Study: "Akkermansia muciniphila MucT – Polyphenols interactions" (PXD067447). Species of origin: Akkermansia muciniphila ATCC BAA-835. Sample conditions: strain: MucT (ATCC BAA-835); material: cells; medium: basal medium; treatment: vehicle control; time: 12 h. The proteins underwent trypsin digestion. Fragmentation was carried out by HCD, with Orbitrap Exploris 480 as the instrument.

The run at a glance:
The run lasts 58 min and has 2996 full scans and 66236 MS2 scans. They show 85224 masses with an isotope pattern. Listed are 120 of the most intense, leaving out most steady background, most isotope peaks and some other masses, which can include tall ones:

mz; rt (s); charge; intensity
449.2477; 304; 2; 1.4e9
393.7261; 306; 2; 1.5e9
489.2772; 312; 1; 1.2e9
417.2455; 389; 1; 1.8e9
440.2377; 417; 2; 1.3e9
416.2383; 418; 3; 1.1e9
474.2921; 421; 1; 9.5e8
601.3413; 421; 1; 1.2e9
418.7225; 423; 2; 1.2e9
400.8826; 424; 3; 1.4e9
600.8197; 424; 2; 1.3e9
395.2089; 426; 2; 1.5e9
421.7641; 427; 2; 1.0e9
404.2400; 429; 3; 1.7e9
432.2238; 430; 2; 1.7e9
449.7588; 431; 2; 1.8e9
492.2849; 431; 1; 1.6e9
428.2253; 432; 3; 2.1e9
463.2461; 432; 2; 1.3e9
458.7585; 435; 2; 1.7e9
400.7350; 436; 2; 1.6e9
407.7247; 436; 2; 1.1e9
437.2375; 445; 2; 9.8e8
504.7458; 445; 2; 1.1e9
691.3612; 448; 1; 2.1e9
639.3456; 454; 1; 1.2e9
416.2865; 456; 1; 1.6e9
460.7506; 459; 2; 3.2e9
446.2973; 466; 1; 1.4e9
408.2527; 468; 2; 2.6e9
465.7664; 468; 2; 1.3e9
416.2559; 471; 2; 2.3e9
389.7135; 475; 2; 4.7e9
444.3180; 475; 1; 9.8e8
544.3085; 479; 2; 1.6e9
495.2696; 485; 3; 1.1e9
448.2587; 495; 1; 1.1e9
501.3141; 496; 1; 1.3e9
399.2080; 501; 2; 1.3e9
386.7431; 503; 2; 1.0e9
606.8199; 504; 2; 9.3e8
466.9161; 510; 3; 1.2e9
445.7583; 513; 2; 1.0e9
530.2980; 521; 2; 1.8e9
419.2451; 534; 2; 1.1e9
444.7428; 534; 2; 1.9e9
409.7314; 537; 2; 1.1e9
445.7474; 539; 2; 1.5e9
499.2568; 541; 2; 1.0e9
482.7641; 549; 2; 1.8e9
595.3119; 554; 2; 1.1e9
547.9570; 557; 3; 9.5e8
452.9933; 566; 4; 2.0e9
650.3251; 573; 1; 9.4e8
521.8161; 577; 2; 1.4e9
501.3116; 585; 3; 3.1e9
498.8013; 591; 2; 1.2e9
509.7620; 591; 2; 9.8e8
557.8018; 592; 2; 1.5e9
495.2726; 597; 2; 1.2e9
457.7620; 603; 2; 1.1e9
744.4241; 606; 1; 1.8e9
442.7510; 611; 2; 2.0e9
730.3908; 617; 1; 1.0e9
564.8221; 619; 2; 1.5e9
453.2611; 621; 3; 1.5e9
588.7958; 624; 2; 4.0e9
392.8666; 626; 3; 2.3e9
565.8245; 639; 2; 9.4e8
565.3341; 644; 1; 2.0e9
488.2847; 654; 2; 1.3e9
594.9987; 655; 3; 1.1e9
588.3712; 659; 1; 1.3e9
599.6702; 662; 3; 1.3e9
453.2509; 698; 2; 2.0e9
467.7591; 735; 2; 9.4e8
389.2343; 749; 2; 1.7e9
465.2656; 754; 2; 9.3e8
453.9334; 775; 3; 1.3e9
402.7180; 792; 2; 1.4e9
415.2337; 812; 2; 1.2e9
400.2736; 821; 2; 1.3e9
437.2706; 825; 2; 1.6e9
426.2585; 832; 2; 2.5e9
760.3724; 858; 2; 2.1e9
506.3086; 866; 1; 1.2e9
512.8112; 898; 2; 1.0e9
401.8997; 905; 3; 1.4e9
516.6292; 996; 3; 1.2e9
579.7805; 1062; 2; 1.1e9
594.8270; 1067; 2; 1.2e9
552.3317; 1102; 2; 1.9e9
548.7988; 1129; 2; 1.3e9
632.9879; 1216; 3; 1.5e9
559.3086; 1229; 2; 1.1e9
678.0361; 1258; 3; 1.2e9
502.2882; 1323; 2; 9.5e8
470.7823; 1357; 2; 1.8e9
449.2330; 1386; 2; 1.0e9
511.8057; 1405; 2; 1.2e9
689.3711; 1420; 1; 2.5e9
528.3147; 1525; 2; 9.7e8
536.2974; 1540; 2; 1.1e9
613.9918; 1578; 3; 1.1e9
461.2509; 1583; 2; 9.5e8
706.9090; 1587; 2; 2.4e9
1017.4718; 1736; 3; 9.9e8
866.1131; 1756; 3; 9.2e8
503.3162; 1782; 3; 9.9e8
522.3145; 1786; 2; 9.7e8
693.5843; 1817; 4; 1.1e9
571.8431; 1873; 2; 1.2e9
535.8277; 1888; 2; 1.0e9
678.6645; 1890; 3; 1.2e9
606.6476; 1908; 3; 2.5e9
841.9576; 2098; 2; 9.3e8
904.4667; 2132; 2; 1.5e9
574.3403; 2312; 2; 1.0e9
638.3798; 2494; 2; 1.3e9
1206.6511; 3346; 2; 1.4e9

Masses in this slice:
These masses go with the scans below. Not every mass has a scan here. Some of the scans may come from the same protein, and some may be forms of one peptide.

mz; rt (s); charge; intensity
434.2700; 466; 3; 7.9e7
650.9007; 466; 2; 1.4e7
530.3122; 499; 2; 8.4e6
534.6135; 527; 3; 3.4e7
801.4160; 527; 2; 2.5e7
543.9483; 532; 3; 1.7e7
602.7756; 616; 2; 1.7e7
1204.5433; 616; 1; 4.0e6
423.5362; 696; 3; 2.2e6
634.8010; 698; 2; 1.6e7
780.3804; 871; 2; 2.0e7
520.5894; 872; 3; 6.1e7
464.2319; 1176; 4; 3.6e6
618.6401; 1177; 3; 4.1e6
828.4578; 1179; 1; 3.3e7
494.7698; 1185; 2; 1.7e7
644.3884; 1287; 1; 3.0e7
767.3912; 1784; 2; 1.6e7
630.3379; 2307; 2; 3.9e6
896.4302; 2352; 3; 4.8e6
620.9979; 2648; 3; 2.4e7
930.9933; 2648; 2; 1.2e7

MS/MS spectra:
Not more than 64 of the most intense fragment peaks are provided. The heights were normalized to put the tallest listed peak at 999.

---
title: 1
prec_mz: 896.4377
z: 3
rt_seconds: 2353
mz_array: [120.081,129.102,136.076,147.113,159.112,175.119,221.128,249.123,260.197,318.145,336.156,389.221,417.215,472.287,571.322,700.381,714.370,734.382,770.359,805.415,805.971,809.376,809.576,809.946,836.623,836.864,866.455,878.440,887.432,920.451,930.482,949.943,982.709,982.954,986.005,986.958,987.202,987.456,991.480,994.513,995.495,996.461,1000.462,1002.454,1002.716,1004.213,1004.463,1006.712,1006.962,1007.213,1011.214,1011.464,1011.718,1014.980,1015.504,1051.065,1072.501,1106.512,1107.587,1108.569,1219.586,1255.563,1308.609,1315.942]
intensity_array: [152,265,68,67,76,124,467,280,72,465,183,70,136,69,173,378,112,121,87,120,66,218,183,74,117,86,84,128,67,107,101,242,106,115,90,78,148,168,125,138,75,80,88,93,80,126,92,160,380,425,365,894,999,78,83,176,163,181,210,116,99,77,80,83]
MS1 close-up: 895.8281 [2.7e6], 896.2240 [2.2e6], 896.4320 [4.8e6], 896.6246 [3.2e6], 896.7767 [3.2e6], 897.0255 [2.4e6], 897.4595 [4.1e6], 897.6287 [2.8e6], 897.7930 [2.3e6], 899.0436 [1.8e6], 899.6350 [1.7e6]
Marked peaks: y1 = 175.119, y5 = 571.322, y6 = 734.382, y7 = 805.415, y8 = 920.451, y9 = 991.480, y10 = 1106.512, y11 = 1219.586, b12 = 1255.563, imm. F = 120.081, imm. Y = 136.076
Hits:
1. SYAESQDGKAFAVLIDADAYPDIAR picked at isotope +1 (confidence 90%)
From: Thioredoxin domain (Amuc_1967, B2UNR4)

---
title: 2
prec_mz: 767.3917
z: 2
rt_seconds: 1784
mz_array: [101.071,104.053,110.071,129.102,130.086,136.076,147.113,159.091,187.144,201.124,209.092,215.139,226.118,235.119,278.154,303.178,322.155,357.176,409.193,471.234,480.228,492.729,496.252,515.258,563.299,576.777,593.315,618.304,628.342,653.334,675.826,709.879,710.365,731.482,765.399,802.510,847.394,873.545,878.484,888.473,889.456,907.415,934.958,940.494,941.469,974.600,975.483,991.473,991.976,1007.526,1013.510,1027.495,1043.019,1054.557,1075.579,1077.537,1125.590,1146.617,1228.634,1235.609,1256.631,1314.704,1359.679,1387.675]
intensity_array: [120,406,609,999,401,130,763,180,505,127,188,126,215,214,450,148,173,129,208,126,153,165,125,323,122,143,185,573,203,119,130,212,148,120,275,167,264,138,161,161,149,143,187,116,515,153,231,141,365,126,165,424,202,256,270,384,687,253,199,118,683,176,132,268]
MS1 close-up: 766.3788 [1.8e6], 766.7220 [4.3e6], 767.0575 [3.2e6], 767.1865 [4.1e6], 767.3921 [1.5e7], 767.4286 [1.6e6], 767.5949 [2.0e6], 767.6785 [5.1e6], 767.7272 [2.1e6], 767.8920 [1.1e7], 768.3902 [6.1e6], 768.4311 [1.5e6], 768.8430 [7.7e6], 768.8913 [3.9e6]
Marked peaks: y1 = 147.113, y2 = 278.154, y3 = 409.193, y4 = 480.228, y5 = 593.315, y11++ = 653.334, y12++ = 709.879, b3 = 357.176, b8 = 941.469, b8++ = 471.234, b9 = 1054.557, b10 = 1125.590, b10++ = 563.299, b11 = 1256.631, b12 = 1387.675, y1-H2O = 129.102, y1-NH3 = 130.086, y8-H2O = 975.483, a2 = 201.124, a11 = 1228.634, a12 = 1359.679, imm. Q = 101.071, imm. M = 104.053
Hits:
1. DLQIAREDIAMMK (confidence 98%)
From: Carboxyl-terminal protease (Amuc_1631, B2UM07)
Likely also present: TIYERLGLEAPAHWDDNAVK (3+, m/z 766.72): b2 = 215.139, y7 = 847.394, b9 = 1075.579, b10 = 1146.617, b12 = 1314.704

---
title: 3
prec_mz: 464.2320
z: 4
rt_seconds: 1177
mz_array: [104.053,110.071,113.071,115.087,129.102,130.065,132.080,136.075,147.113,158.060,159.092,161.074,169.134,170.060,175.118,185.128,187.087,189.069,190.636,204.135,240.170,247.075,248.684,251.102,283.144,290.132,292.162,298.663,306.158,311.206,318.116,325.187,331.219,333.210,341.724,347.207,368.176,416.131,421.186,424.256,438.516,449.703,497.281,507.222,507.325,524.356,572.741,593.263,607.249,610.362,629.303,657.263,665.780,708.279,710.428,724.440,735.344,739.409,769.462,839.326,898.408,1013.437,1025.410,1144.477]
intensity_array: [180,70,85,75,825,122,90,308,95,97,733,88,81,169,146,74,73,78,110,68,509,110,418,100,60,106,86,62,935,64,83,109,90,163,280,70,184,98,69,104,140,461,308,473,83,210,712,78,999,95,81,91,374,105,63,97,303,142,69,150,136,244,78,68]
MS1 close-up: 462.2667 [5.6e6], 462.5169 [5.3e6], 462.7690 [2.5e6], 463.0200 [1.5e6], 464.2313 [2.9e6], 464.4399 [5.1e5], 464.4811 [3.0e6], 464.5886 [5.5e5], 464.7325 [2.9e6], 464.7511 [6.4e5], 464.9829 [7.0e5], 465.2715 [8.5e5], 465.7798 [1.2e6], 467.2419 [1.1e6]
Marked peaks: y1 = 175.118, y2 = 306.158, y3 = 421.186, y5 = 607.249, y6 = 735.344, y6++ = 368.176, y7 = 898.408, y7++ = 449.703, y8 = 1013.437, y8++ = 507.222, y9 = 1144.477, y9++ = 572.741, y10++ = 665.780, b2++ = 129.102, b5 = 524.356, b6 = 710.428, y10-NH3++ = 657.263, b2-NH3 = 240.170, b3-NH3 = 311.206, b5-NH3 = 507.325, b6-NH3++ = 347.207, int(MD) = 247.075, imm. M = 104.053, imm. Y = 136.075, imm. W = 159.092
Hits:
1. KKAPVWMDYKGEDMR (confidence 99%)
From: Thioredoxin domain (Amuc_1967, B2UNR4)

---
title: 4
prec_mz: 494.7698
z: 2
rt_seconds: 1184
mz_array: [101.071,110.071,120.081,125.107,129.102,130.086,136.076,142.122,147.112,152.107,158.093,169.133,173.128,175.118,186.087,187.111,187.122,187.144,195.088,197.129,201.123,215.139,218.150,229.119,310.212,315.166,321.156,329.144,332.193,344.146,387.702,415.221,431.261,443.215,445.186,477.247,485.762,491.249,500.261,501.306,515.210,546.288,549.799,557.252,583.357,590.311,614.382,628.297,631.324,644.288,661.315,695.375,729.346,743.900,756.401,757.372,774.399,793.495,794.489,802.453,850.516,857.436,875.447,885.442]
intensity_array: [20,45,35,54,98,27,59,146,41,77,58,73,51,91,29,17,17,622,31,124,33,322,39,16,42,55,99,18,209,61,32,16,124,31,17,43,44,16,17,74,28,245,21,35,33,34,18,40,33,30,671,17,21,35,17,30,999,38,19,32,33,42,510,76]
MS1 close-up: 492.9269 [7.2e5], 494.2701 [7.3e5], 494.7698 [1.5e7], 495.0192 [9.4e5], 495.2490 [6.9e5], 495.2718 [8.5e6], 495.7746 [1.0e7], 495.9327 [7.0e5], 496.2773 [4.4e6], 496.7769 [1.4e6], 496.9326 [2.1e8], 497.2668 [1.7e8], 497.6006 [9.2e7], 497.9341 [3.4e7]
Marked peaks: y1 = 147.112, y2 = 218.150, y3 = 332.193, y4 = 431.261, y5 = 546.288, y6 = 661.315, y7 = 774.399, y7++ = 387.702, y8 = 875.447, b2 = 215.139, y1-H2O = 129.102, y1-NH3 = 130.086, y2-NH3 = 201.123, y3-NH3 = 315.166, y6-NH3 = 644.288, y7-NH3 = 757.372, y8-H2O = 857.436, b2-H2O = 197.129, b3-H2O = 310.212, a2 = 187.144, prec-H2O++ = 485.762, int(NA-CO) = 158.093, int(NA) = 186.087, int(LD) = 229.119, int(DVN) = 329.144, int(LDD) = 344.146, int(LDDV) = 443.215
Hits:
1. LTLDDVNAK (confidence 99%)
From: Carboxyl-terminal protease (Amuc_1631, B2UM07)

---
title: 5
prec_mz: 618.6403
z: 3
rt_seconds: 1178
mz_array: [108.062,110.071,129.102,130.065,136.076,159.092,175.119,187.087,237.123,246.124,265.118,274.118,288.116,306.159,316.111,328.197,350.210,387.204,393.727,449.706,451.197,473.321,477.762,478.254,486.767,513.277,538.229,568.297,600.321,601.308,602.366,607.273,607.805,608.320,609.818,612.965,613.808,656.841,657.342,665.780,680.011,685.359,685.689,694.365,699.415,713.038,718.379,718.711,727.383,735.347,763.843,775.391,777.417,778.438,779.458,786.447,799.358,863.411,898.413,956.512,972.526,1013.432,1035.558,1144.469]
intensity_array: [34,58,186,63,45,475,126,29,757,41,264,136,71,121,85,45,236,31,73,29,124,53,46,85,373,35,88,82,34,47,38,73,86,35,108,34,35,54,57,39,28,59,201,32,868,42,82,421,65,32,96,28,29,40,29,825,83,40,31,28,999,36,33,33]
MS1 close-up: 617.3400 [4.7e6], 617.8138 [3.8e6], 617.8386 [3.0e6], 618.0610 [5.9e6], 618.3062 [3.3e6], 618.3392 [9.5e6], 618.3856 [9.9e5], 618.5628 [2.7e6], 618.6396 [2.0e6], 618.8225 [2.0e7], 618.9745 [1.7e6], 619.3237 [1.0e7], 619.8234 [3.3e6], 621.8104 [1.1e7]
The same neutral mass as scan 3, at another charge and at about the same time. Recurring here: scan 3's y1, y2, y6, y7, y7++, y8, y9 and y10++.
Marked peaks: y1 = 175.119, y2 = 306.159, y6 = 735.347, y7 = 898.413, y7++ = 449.706, y8 = 1013.432, y9 = 1144.469, y10++ = 665.780, y12++ = 763.843, y13++ = 799.358, y14++ = 863.411, b2++ = 129.102, b8 = 956.512, prec-NH3+++ = 612.965, imm. Y = 136.076, imm. W = 159.092
Hits:
1. KKAPVWMDYKGEDMR (confidence 99%)
From: Thioredoxin domain (Amuc_1967, B2UNR4)

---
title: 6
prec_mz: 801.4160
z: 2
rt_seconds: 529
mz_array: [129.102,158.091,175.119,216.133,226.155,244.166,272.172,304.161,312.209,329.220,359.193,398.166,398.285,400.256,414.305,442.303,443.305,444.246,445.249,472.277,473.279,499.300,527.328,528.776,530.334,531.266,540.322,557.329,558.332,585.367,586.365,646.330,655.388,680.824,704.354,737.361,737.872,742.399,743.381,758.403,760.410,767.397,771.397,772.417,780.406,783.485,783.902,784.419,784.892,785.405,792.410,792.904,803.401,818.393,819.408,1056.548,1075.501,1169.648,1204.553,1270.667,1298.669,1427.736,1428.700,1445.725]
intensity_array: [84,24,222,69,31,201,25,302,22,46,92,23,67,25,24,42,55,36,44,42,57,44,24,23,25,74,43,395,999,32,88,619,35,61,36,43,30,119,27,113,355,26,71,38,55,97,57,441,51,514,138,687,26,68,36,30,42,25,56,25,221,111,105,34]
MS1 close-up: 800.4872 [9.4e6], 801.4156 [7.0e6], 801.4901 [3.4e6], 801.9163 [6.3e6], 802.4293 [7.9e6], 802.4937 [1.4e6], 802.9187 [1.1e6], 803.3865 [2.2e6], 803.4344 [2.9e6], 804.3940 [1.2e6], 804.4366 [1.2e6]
Marked peaks: y1 = 175.119, y2 = 304.161, y6 = 704.354, y7 = 818.393, y9 = 1075.501, y10 = 1204.553, y11++ = 680.824, y12++ = 737.361, b3 = 398.285, b4 = 527.328, b5 = 655.388, b6 = 784.419, b9 = 1056.548, b9++ = 528.776, b10 = 1169.648, b11 = 1298.669, b12 = 1427.736, y1-NH3 = 158.091, b6-NH3 = 767.397, a11 = 1270.667, prec-H2O++ = 792.410, prec-NH3++ = 792.904
Hits:
1. KIREQENSALEER (confidence 99%)
From: Carboxyl-terminal protease (Amuc_1631, B2UM07)

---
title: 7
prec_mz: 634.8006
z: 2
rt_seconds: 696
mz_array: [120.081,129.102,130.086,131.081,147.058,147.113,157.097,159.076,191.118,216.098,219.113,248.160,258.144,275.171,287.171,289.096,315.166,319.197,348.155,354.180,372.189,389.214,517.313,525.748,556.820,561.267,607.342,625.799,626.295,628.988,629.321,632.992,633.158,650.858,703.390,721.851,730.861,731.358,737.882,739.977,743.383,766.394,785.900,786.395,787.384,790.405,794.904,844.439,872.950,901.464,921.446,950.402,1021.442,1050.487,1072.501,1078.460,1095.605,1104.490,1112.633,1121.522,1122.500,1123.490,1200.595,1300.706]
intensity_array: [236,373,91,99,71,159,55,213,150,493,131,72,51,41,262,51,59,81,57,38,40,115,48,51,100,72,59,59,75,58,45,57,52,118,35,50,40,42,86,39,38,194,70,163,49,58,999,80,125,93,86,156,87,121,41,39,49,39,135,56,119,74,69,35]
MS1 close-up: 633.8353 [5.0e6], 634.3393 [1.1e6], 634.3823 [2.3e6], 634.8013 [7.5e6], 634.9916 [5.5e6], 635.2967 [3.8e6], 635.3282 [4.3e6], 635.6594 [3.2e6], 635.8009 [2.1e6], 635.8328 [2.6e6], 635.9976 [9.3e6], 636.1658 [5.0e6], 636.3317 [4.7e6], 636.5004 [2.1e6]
Marked peaks: y1 = 147.113, y2 = 248.160, y3 = 319.197, y7 = 790.405, y8 = 921.446, y9 = 1050.487, y9++ = 525.748, y10 = 1121.522, y10++ = 561.267, b2 = 219.113, b3 = 348.155, b8 = 950.402, b9 = 1021.442, y1-H2O = 129.102, y1-NH3 = 130.086, a2 = 191.118, prec-H2O++ = 625.799, imm. F = 120.081
Hits:
1. FAEMAREDATK (confidence 99%)
From: Carboxyl-terminal protease (Amuc_1631, B2UM07)

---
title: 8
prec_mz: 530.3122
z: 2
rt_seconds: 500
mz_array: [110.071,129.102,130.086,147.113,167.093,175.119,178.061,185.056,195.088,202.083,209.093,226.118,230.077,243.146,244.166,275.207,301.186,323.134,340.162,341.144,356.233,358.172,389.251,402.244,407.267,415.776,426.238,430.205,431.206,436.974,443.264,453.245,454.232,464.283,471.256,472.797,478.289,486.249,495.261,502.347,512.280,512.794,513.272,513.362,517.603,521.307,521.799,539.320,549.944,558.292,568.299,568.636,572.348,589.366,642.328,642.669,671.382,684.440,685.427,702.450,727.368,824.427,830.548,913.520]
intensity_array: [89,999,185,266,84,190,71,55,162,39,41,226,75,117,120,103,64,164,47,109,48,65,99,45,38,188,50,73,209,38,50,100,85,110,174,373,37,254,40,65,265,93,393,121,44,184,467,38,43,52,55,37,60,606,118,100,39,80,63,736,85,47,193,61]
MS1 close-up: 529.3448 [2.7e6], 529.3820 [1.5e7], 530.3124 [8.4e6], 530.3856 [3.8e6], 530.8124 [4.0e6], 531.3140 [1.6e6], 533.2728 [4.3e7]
Marked peaks: y1 = 147.113, y2 = 275.207, y3 = 389.251, y5 = 589.366, y6 = 702.450, y7 = 830.548, y7++ = 415.776, y8++ = 472.797, b2 = 230.077, b3 = 358.172, b4 = 471.256, b5 = 558.292, y1-H2O = 129.102, y1-NH3 = 130.086, y6-H2O = 684.440, y6-NH3 = 685.427, y7-NH3++ = 407.267, y8-NH3++ = 464.283, b3-H2O = 340.162, b3-NH3 = 341.144, b4-H2O = 453.245, b4-NH3 = 454.232, a2 = 202.083, a4 = 443.264, prec-H2O++ = 521.307, prec-NH3++ = 521.799, int(NK) = 243.146
Hits:
1. DNKLSLNKK (confidence 99%)
From: Carboxyl-terminal protease (Amuc_1631, B2UM07)

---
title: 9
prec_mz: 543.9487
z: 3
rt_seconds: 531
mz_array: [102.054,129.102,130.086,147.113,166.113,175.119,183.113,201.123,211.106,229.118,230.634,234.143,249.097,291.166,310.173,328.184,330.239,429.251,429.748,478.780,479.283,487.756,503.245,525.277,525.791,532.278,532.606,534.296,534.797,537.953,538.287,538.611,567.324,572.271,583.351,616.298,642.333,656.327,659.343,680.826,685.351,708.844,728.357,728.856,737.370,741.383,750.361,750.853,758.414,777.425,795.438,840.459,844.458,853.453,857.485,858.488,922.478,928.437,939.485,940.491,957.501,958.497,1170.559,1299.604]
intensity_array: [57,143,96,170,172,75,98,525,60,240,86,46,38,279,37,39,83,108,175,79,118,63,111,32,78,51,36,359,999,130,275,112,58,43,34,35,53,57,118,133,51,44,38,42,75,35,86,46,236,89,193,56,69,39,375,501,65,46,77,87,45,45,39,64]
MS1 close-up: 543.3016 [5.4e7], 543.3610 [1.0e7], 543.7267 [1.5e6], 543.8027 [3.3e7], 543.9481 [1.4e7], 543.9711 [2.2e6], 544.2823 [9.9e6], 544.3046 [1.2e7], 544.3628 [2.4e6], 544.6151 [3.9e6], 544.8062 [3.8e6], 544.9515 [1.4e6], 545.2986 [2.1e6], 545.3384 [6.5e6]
Marked peaks: y1 = 175.119, y2++ = 166.113, y3++ = 230.634, y8++ = 487.756, y10++ = 616.298, y11++ = 680.826, b5 = 656.327, b8 = 928.437, b10 = 1170.559, b11 = 1299.604, b12++ = 728.357, y4-NH3 = 572.271, y5-NH3 = 685.351, y12-NH3++ = 750.361, prec-H2O+++ = 537.953, imm. E = 102.054, b12++ 13C = 728.856
Hits:
1. IREQENSALEERR (confidence 90%)
From: Carboxyl-terminal protease (Amuc_1631, B2UM07)
Likely also present: EVVVRPDGSK (2+, m/z 543.30): y1 = 147.113, b2 = 229.118, y2 = 234.143, y3 = 291.166, b3 = 328.184, y5 = 503.245, b5 = 583.351, y6 = 659.343, y7 = 758.414, b9 = 939.485

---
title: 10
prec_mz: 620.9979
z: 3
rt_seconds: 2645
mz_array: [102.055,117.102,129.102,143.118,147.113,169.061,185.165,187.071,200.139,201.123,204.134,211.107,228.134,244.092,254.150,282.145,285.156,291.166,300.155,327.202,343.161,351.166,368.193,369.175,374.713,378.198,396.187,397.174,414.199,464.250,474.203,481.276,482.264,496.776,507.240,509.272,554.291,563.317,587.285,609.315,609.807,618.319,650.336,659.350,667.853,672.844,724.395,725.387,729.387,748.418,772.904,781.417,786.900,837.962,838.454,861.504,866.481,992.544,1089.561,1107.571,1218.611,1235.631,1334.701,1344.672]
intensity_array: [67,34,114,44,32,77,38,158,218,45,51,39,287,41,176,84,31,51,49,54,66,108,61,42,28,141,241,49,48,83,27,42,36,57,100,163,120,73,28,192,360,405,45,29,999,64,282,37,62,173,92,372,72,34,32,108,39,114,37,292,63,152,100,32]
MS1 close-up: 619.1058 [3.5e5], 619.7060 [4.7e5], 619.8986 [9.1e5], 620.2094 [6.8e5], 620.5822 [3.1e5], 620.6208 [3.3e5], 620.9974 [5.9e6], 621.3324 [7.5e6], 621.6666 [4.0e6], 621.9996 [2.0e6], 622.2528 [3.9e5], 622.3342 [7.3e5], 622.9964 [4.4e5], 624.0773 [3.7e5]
Marked peaks: y1 = 147.113, y2 = 204.134, y3 = 291.166, y4 = 378.198, y5 = 507.240, y7 = 748.418, y7++ = 374.713, y8 = 861.504, y9 = 992.544, y9++ = 496.776, y10 = 1107.571, y10++ = 554.291, y11 = 1235.631, y11++ = 618.319, y12 = 1334.701, y12++ = 667.853, y13++ = 724.395, y14++ = 781.417, y15++ = 837.962, b2 = 187.071, b3 = 300.155, b4 = 414.199, y1-H2O = 129.102, y10-H2O = 1089.561, y11-NH3 = 1218.611, y11-NH3++ = 609.807, y14-NH3++ = 772.904, b2-H2O = 169.061, b3-H2O = 282.145, b4-H2O = 396.187, b4-NH3 = 397.174, b5-H2O = 509.272, a1 = 102.055, int(IN-CO) = 200.139, int(IN) = 228.134, int(QD) = 244.092, int(GIN) = 285.156, int(NIV) = 327.202, int(VQD) = 343.161, int(VQDM) = 474.203
Hits:
1. EGINIVQDMLKLESSGK (confidence 99%)
From: Carboxyl-terminal protease (Amuc_1631, B2UM07)

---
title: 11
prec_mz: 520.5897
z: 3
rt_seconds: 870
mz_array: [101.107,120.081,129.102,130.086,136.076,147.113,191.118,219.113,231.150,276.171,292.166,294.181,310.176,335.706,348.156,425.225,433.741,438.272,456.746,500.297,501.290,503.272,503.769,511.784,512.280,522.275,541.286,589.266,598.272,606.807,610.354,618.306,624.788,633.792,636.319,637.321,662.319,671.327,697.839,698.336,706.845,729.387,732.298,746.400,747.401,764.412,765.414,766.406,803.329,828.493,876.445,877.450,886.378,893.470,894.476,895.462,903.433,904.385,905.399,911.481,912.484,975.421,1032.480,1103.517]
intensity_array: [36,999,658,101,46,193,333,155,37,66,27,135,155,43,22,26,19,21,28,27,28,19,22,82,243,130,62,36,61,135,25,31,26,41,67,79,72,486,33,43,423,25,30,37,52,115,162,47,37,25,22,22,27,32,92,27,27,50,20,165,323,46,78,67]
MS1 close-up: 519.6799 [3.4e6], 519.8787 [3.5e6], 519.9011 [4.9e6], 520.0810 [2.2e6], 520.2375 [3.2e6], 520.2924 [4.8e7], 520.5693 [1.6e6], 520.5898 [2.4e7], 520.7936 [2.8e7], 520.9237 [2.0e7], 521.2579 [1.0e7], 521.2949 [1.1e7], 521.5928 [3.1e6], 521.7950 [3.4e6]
Compared with scan 7, this peptide measures about 291.16 Da heavier. Shared peaks include scan 7's b2, b3 and y1. Moved by the same mass, divided by the ion's charge: that scan's y3 to 610.354 (y5 here), y9++ to 671.327 (y11++ here), y10++ to 706.845 (y12++ here).
Marked peaks: y1 = 147.113, y2 = 310.176, y3 = 438.272, y5 = 610.354, y9++ = 541.286, y10++ = 606.807, y11++ = 671.327, y12++ = 706.845, b2 = 219.113, b3 = 348.156, y1-H2O = 129.102, y1-NH3 = 130.086, y2-H2O = 292.166, y11-H2O++ = 662.319, y12-H2O++ = 697.839, y12-NH3++ = 698.336, a2 = 191.118, imm. K = 101.107, imm. F = 120.081, imm. Y = 136.076
Hits:
1. FAEMAREDATKYK (confidence 99%)
From: Carboxyl-terminal protease (Amuc_1631, B2UM07)
Likely also present: KFKNPMFK (2+, m/z 520.29): b2 = 276.171, y2 = 294.181, y4 = 522.275, y5 = 636.319, b6 = 746.400, y6 = 764.412, b7 = 893.470, y7 = 911.481

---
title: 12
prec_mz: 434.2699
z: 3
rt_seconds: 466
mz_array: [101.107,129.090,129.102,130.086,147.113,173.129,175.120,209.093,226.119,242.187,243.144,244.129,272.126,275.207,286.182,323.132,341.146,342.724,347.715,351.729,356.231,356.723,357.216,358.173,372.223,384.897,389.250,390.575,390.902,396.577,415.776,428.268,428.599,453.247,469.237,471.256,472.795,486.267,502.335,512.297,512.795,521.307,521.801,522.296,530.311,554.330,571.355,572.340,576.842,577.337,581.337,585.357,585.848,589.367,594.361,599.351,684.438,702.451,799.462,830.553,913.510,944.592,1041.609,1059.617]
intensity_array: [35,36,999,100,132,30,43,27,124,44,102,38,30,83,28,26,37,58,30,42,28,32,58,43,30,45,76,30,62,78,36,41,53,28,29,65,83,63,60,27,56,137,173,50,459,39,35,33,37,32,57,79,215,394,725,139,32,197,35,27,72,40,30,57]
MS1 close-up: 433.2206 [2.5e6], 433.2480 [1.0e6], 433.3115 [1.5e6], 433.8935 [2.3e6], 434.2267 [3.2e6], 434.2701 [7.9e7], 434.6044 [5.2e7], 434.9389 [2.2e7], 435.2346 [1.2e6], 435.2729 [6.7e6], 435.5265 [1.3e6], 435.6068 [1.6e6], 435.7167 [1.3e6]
Compared with scan 8, this peptide measures about 241.18 Da heavier. Shared peaks include scan 8's y1, y2, y3, y5, y6, y7, y7++ and y8++. Moved by the same mass: scan 8's b2 to 471.256 (b4 here), b3 to 599.351 (b5 here), b5 to 799.462 (b7 here).
Marked peaks: y1 = 147.113, y2 = 275.207, y3 = 389.250, y4 = 502.335, y5 = 589.367, y6 = 702.451, y6++ = 351.729, y7 = 830.553, y7++ = 415.776, y8 = 944.592, y8++ = 472.795, y9 = 1059.617, y9++ = 530.311, y10++ = 594.361, y10+++ = 396.577, b2 = 242.187, b3 = 357.216, b4 = 471.256, b5 = 599.351, b6++ = 356.723, b7 = 799.462, y1-H2O = 129.102, y1-NH3 = 130.086, y3-NH3 = 372.223, y5-H2O = 571.355, y5-NH3 = 572.340, y5-H2O++ = 286.182, y6-H2O = 684.438, y6-H2O++ = 342.724, y9-H2O = 1041.609, y9-H2O++ = 521.307, y9-NH3++ = 521.801, y10-H2O++ = 585.357, y10-NH3++ = 585.848, b4-H2O = 453.247, b5-H2O = 581.337, b6-H2O++ = 347.715, prec-H2O+++ = 428.268, prec-NH3+++ = 428.599, int(NK) = 243.144, int(KD) = 244.129, int(NKL) = 356.231, int(KDN) = 358.173, int(KDNK) = 486.267, imm. K = 101.107
Hits:
1. IKDNKLSLNKK (confidence 99%)
From: Carboxyl-terminal protease (Amuc_1631, B2UM07)

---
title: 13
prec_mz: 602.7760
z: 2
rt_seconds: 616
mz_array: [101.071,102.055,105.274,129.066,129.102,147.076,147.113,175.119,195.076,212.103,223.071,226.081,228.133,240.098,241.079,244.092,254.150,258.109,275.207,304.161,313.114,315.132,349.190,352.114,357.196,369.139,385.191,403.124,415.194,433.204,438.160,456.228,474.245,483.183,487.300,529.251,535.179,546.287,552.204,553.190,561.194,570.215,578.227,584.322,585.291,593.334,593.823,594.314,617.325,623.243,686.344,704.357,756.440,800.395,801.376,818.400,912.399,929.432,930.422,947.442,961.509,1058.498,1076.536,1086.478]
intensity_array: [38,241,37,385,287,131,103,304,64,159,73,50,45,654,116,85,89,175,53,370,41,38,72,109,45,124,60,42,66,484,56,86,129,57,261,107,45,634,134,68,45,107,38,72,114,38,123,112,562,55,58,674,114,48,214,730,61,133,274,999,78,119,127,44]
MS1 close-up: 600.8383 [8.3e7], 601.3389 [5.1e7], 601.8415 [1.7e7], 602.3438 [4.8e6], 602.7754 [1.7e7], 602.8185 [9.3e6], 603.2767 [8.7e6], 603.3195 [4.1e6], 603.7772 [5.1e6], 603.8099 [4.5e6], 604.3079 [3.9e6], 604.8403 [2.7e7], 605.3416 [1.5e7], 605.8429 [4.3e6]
Compared with scan 6, this peptide measures about 397.28 Da lighter. Recurring here: that scan's y1, y2, y6 and y7. Moved by the same mass: that scan's b5 to 258.109 (b2 here).
Marked peaks: y1 = 175.119, y2 = 304.161, y3 = 433.204, y4 = 546.287, y5 = 617.325, y6 = 704.357, y7 = 818.400, y8 = 947.442, b2 = 258.109, y3-H2O = 415.194, y6-H2O = 686.344, y7-H2O = 800.395, y7-NH3 = 801.376, y8-H2O = 929.432, y8-NH3 = 930.422, b2-H2O = 240.098, b2-NH3 = 241.079, b3-H2O = 369.139, b4-H2O = 483.183, b5-H2O = 570.215, a1 = 102.055, int(EN-H2O) = 226.081, int(EN) = 244.092, imm. Q = 101.071
Hits:
1. EQENSALEER (confidence 99%)
From: Carboxyl-terminal protease (Amuc_1631, B2UM07)

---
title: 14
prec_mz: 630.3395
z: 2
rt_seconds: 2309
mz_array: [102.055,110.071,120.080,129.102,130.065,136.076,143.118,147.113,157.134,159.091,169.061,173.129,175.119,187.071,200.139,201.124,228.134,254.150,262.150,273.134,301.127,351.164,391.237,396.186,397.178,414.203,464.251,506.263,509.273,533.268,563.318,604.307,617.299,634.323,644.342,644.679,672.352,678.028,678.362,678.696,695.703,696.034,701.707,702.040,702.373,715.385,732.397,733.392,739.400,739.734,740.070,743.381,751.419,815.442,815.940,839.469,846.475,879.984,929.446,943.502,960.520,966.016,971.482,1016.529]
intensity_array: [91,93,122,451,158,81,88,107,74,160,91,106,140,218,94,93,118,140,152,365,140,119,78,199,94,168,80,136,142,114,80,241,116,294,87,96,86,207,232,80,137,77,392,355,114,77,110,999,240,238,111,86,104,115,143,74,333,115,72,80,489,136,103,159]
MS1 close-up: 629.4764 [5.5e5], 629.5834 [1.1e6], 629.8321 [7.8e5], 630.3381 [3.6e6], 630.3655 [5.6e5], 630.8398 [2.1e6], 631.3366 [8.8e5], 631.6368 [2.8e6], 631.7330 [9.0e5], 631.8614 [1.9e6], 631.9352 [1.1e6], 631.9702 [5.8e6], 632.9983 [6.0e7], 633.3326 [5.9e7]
Compared with scan 10, this peptide measures about 601.31 Da lighter. The peaks in common include scan 10's b2 and y1. Shifted by that mass: scan 10's y9 to 391.237 (y3 here), y10 to 506.263 (y4 here), y11 to 634.323 (y5 here), y12 to 733.392 (y6 here).
Marked peaks: y1 = 147.113, y3 = 391.237, y4 = 506.263, y5 = 634.323, y6 = 733.392, y7 = 846.475, y8 = 960.520, b2 = 187.071, y1-H2O = 129.102, y5-NH3 = 617.299, y6-H2O = 715.385, b2-H2O = 169.061, b4-H2O = 396.186, b5-H2O = 509.273, a1 = 102.055
Hits:
1. EGINIVQDMLK (confidence 99%)
From: Carboxyl-terminal protease (Amuc_1631, B2UM07)

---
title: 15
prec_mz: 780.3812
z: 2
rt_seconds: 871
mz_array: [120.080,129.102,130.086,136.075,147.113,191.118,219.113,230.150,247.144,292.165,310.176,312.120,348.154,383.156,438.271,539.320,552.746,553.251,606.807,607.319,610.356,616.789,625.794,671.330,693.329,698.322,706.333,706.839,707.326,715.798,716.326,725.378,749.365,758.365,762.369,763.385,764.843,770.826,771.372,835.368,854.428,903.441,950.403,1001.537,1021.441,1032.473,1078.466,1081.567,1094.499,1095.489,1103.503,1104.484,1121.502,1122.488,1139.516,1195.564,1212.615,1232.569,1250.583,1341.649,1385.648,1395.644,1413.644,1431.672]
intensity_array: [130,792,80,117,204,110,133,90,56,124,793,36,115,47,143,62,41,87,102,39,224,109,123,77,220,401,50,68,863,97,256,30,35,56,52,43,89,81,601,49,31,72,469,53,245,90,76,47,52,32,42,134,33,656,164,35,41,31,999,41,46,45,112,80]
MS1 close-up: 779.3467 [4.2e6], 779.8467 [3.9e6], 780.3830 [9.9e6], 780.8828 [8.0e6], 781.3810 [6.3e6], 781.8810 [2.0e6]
Same neutral mass as scan 11, at another charge and at about the same time. The peaks in common include scan 11's b3, y1, y2, y3, y5, y10++, y11++ and y12++.
Marked peaks: y1 = 147.113, y2 = 310.176, y3 = 438.271, y4 = 539.320, y5 = 610.356, y6 = 725.378, y7 = 854.428, y9 = 1081.567, y10++ = 606.807, y11 = 1341.649, y11++ = 671.330, y12++ = 706.839, b2 = 219.113, b3 = 348.154, b6 = 706.333, b7 = 835.368, b8 = 950.403, b9 = 1021.441, b10 = 1122.488, b11 = 1250.583, b11++ = 625.794, b12 = 1413.644, b12++ = 707.326, y1-H2O = 129.102, y1-NH3 = 130.086, y2-H2O = 292.165, b10-H2O = 1104.484, b10-H2O++ = 552.746, b11-H2O = 1232.569, b11-H2O++ = 616.789, b12-H2O = 1395.644, b12-H2O++ = 698.322, a2 = 191.118, a10 = 1094.499, a12 = 1385.648, prec-H2O++ = 771.372, int(TK) = 230.150, imm. F = 120.080, imm. Y = 136.075
Hits:
1. FAEMAREDATKYK (confidence 99%)
From: Carboxyl-terminal protease (Amuc_1631, B2UM07)

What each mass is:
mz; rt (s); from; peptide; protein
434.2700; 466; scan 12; IKDNKLSLNKK; Carboxyl-terminal protease (B2UM07)
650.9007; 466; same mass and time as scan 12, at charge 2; IKDNKLSLNKK; Carboxyl-terminal protease (B2UM07)
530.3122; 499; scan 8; DNKLSLNKK; Carboxyl-terminal protease (B2UM07)
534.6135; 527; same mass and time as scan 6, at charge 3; KIREQENSALEER; Carboxyl-terminal protease (B2UM07)
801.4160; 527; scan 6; KIREQENSALEER; Carboxyl-terminal protease (B2UM07)
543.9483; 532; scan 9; IREQENSALEERR; Carboxyl-terminal protease (B2UM07)
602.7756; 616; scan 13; EQENSALEER; Carboxyl-terminal protease (B2UM07)
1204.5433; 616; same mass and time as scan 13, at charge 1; EQENSALEER; Carboxyl-terminal protease (B2UM07)
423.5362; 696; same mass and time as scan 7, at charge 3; FAEMAREDATK; Carboxyl-terminal protease (B2UM07)
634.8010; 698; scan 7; FAEMAREDATK; Carboxyl-terminal protease (B2UM07)
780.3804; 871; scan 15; FAEMAREDATKYK; Carboxyl-terminal protease (B2UM07)
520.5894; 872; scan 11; FAEMAREDATKYK; Carboxyl-terminal protease (B2UM07)
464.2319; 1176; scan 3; KKAPVWMDYKGEDMR; Thioredoxin domain (B2UNR4)
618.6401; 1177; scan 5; KKAPVWMDYKGEDMR; Thioredoxin domain (B2UNR4)
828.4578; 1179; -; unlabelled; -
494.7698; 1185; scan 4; LTLDDVNAK; Carboxyl-terminal protease (B2UM07)
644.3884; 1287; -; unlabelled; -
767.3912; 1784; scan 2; DLQIAREDIAMMK; Carboxyl-terminal protease (B2UM07)
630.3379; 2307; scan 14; EGINIVQDMLK; Carboxyl-terminal protease (B2UM07)
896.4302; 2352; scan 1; SYAESQDGKAFAVLIDADAYPDIAR picked at isotope +1; Thioredoxin domain (B2UNR4)
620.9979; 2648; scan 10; EGINIVQDMLKLESSGK; Carboxyl-terminal protease (B2UM07)
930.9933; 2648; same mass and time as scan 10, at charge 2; EGINIVQDMLKLESSGK; Carboxyl-terminal protease (B2UM07)

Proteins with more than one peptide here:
- Scans 1, 3 and 5: 2 peptides of Thioredoxin domain (Amuc_1967, B2UNR4). These scans cover residues 58-72 and 103-127 of its 169 residues.
- Scans 2, 4, 6, 7, 8, 9, 10, 11, 12, 13, 14 and 15: 11 peptides of Carboxyl-terminal protease (Amuc_1631, B2UM07). These scans cover residues 618-630, 633-656, 667-679, 683-691 and 732-748 of its 748 residues.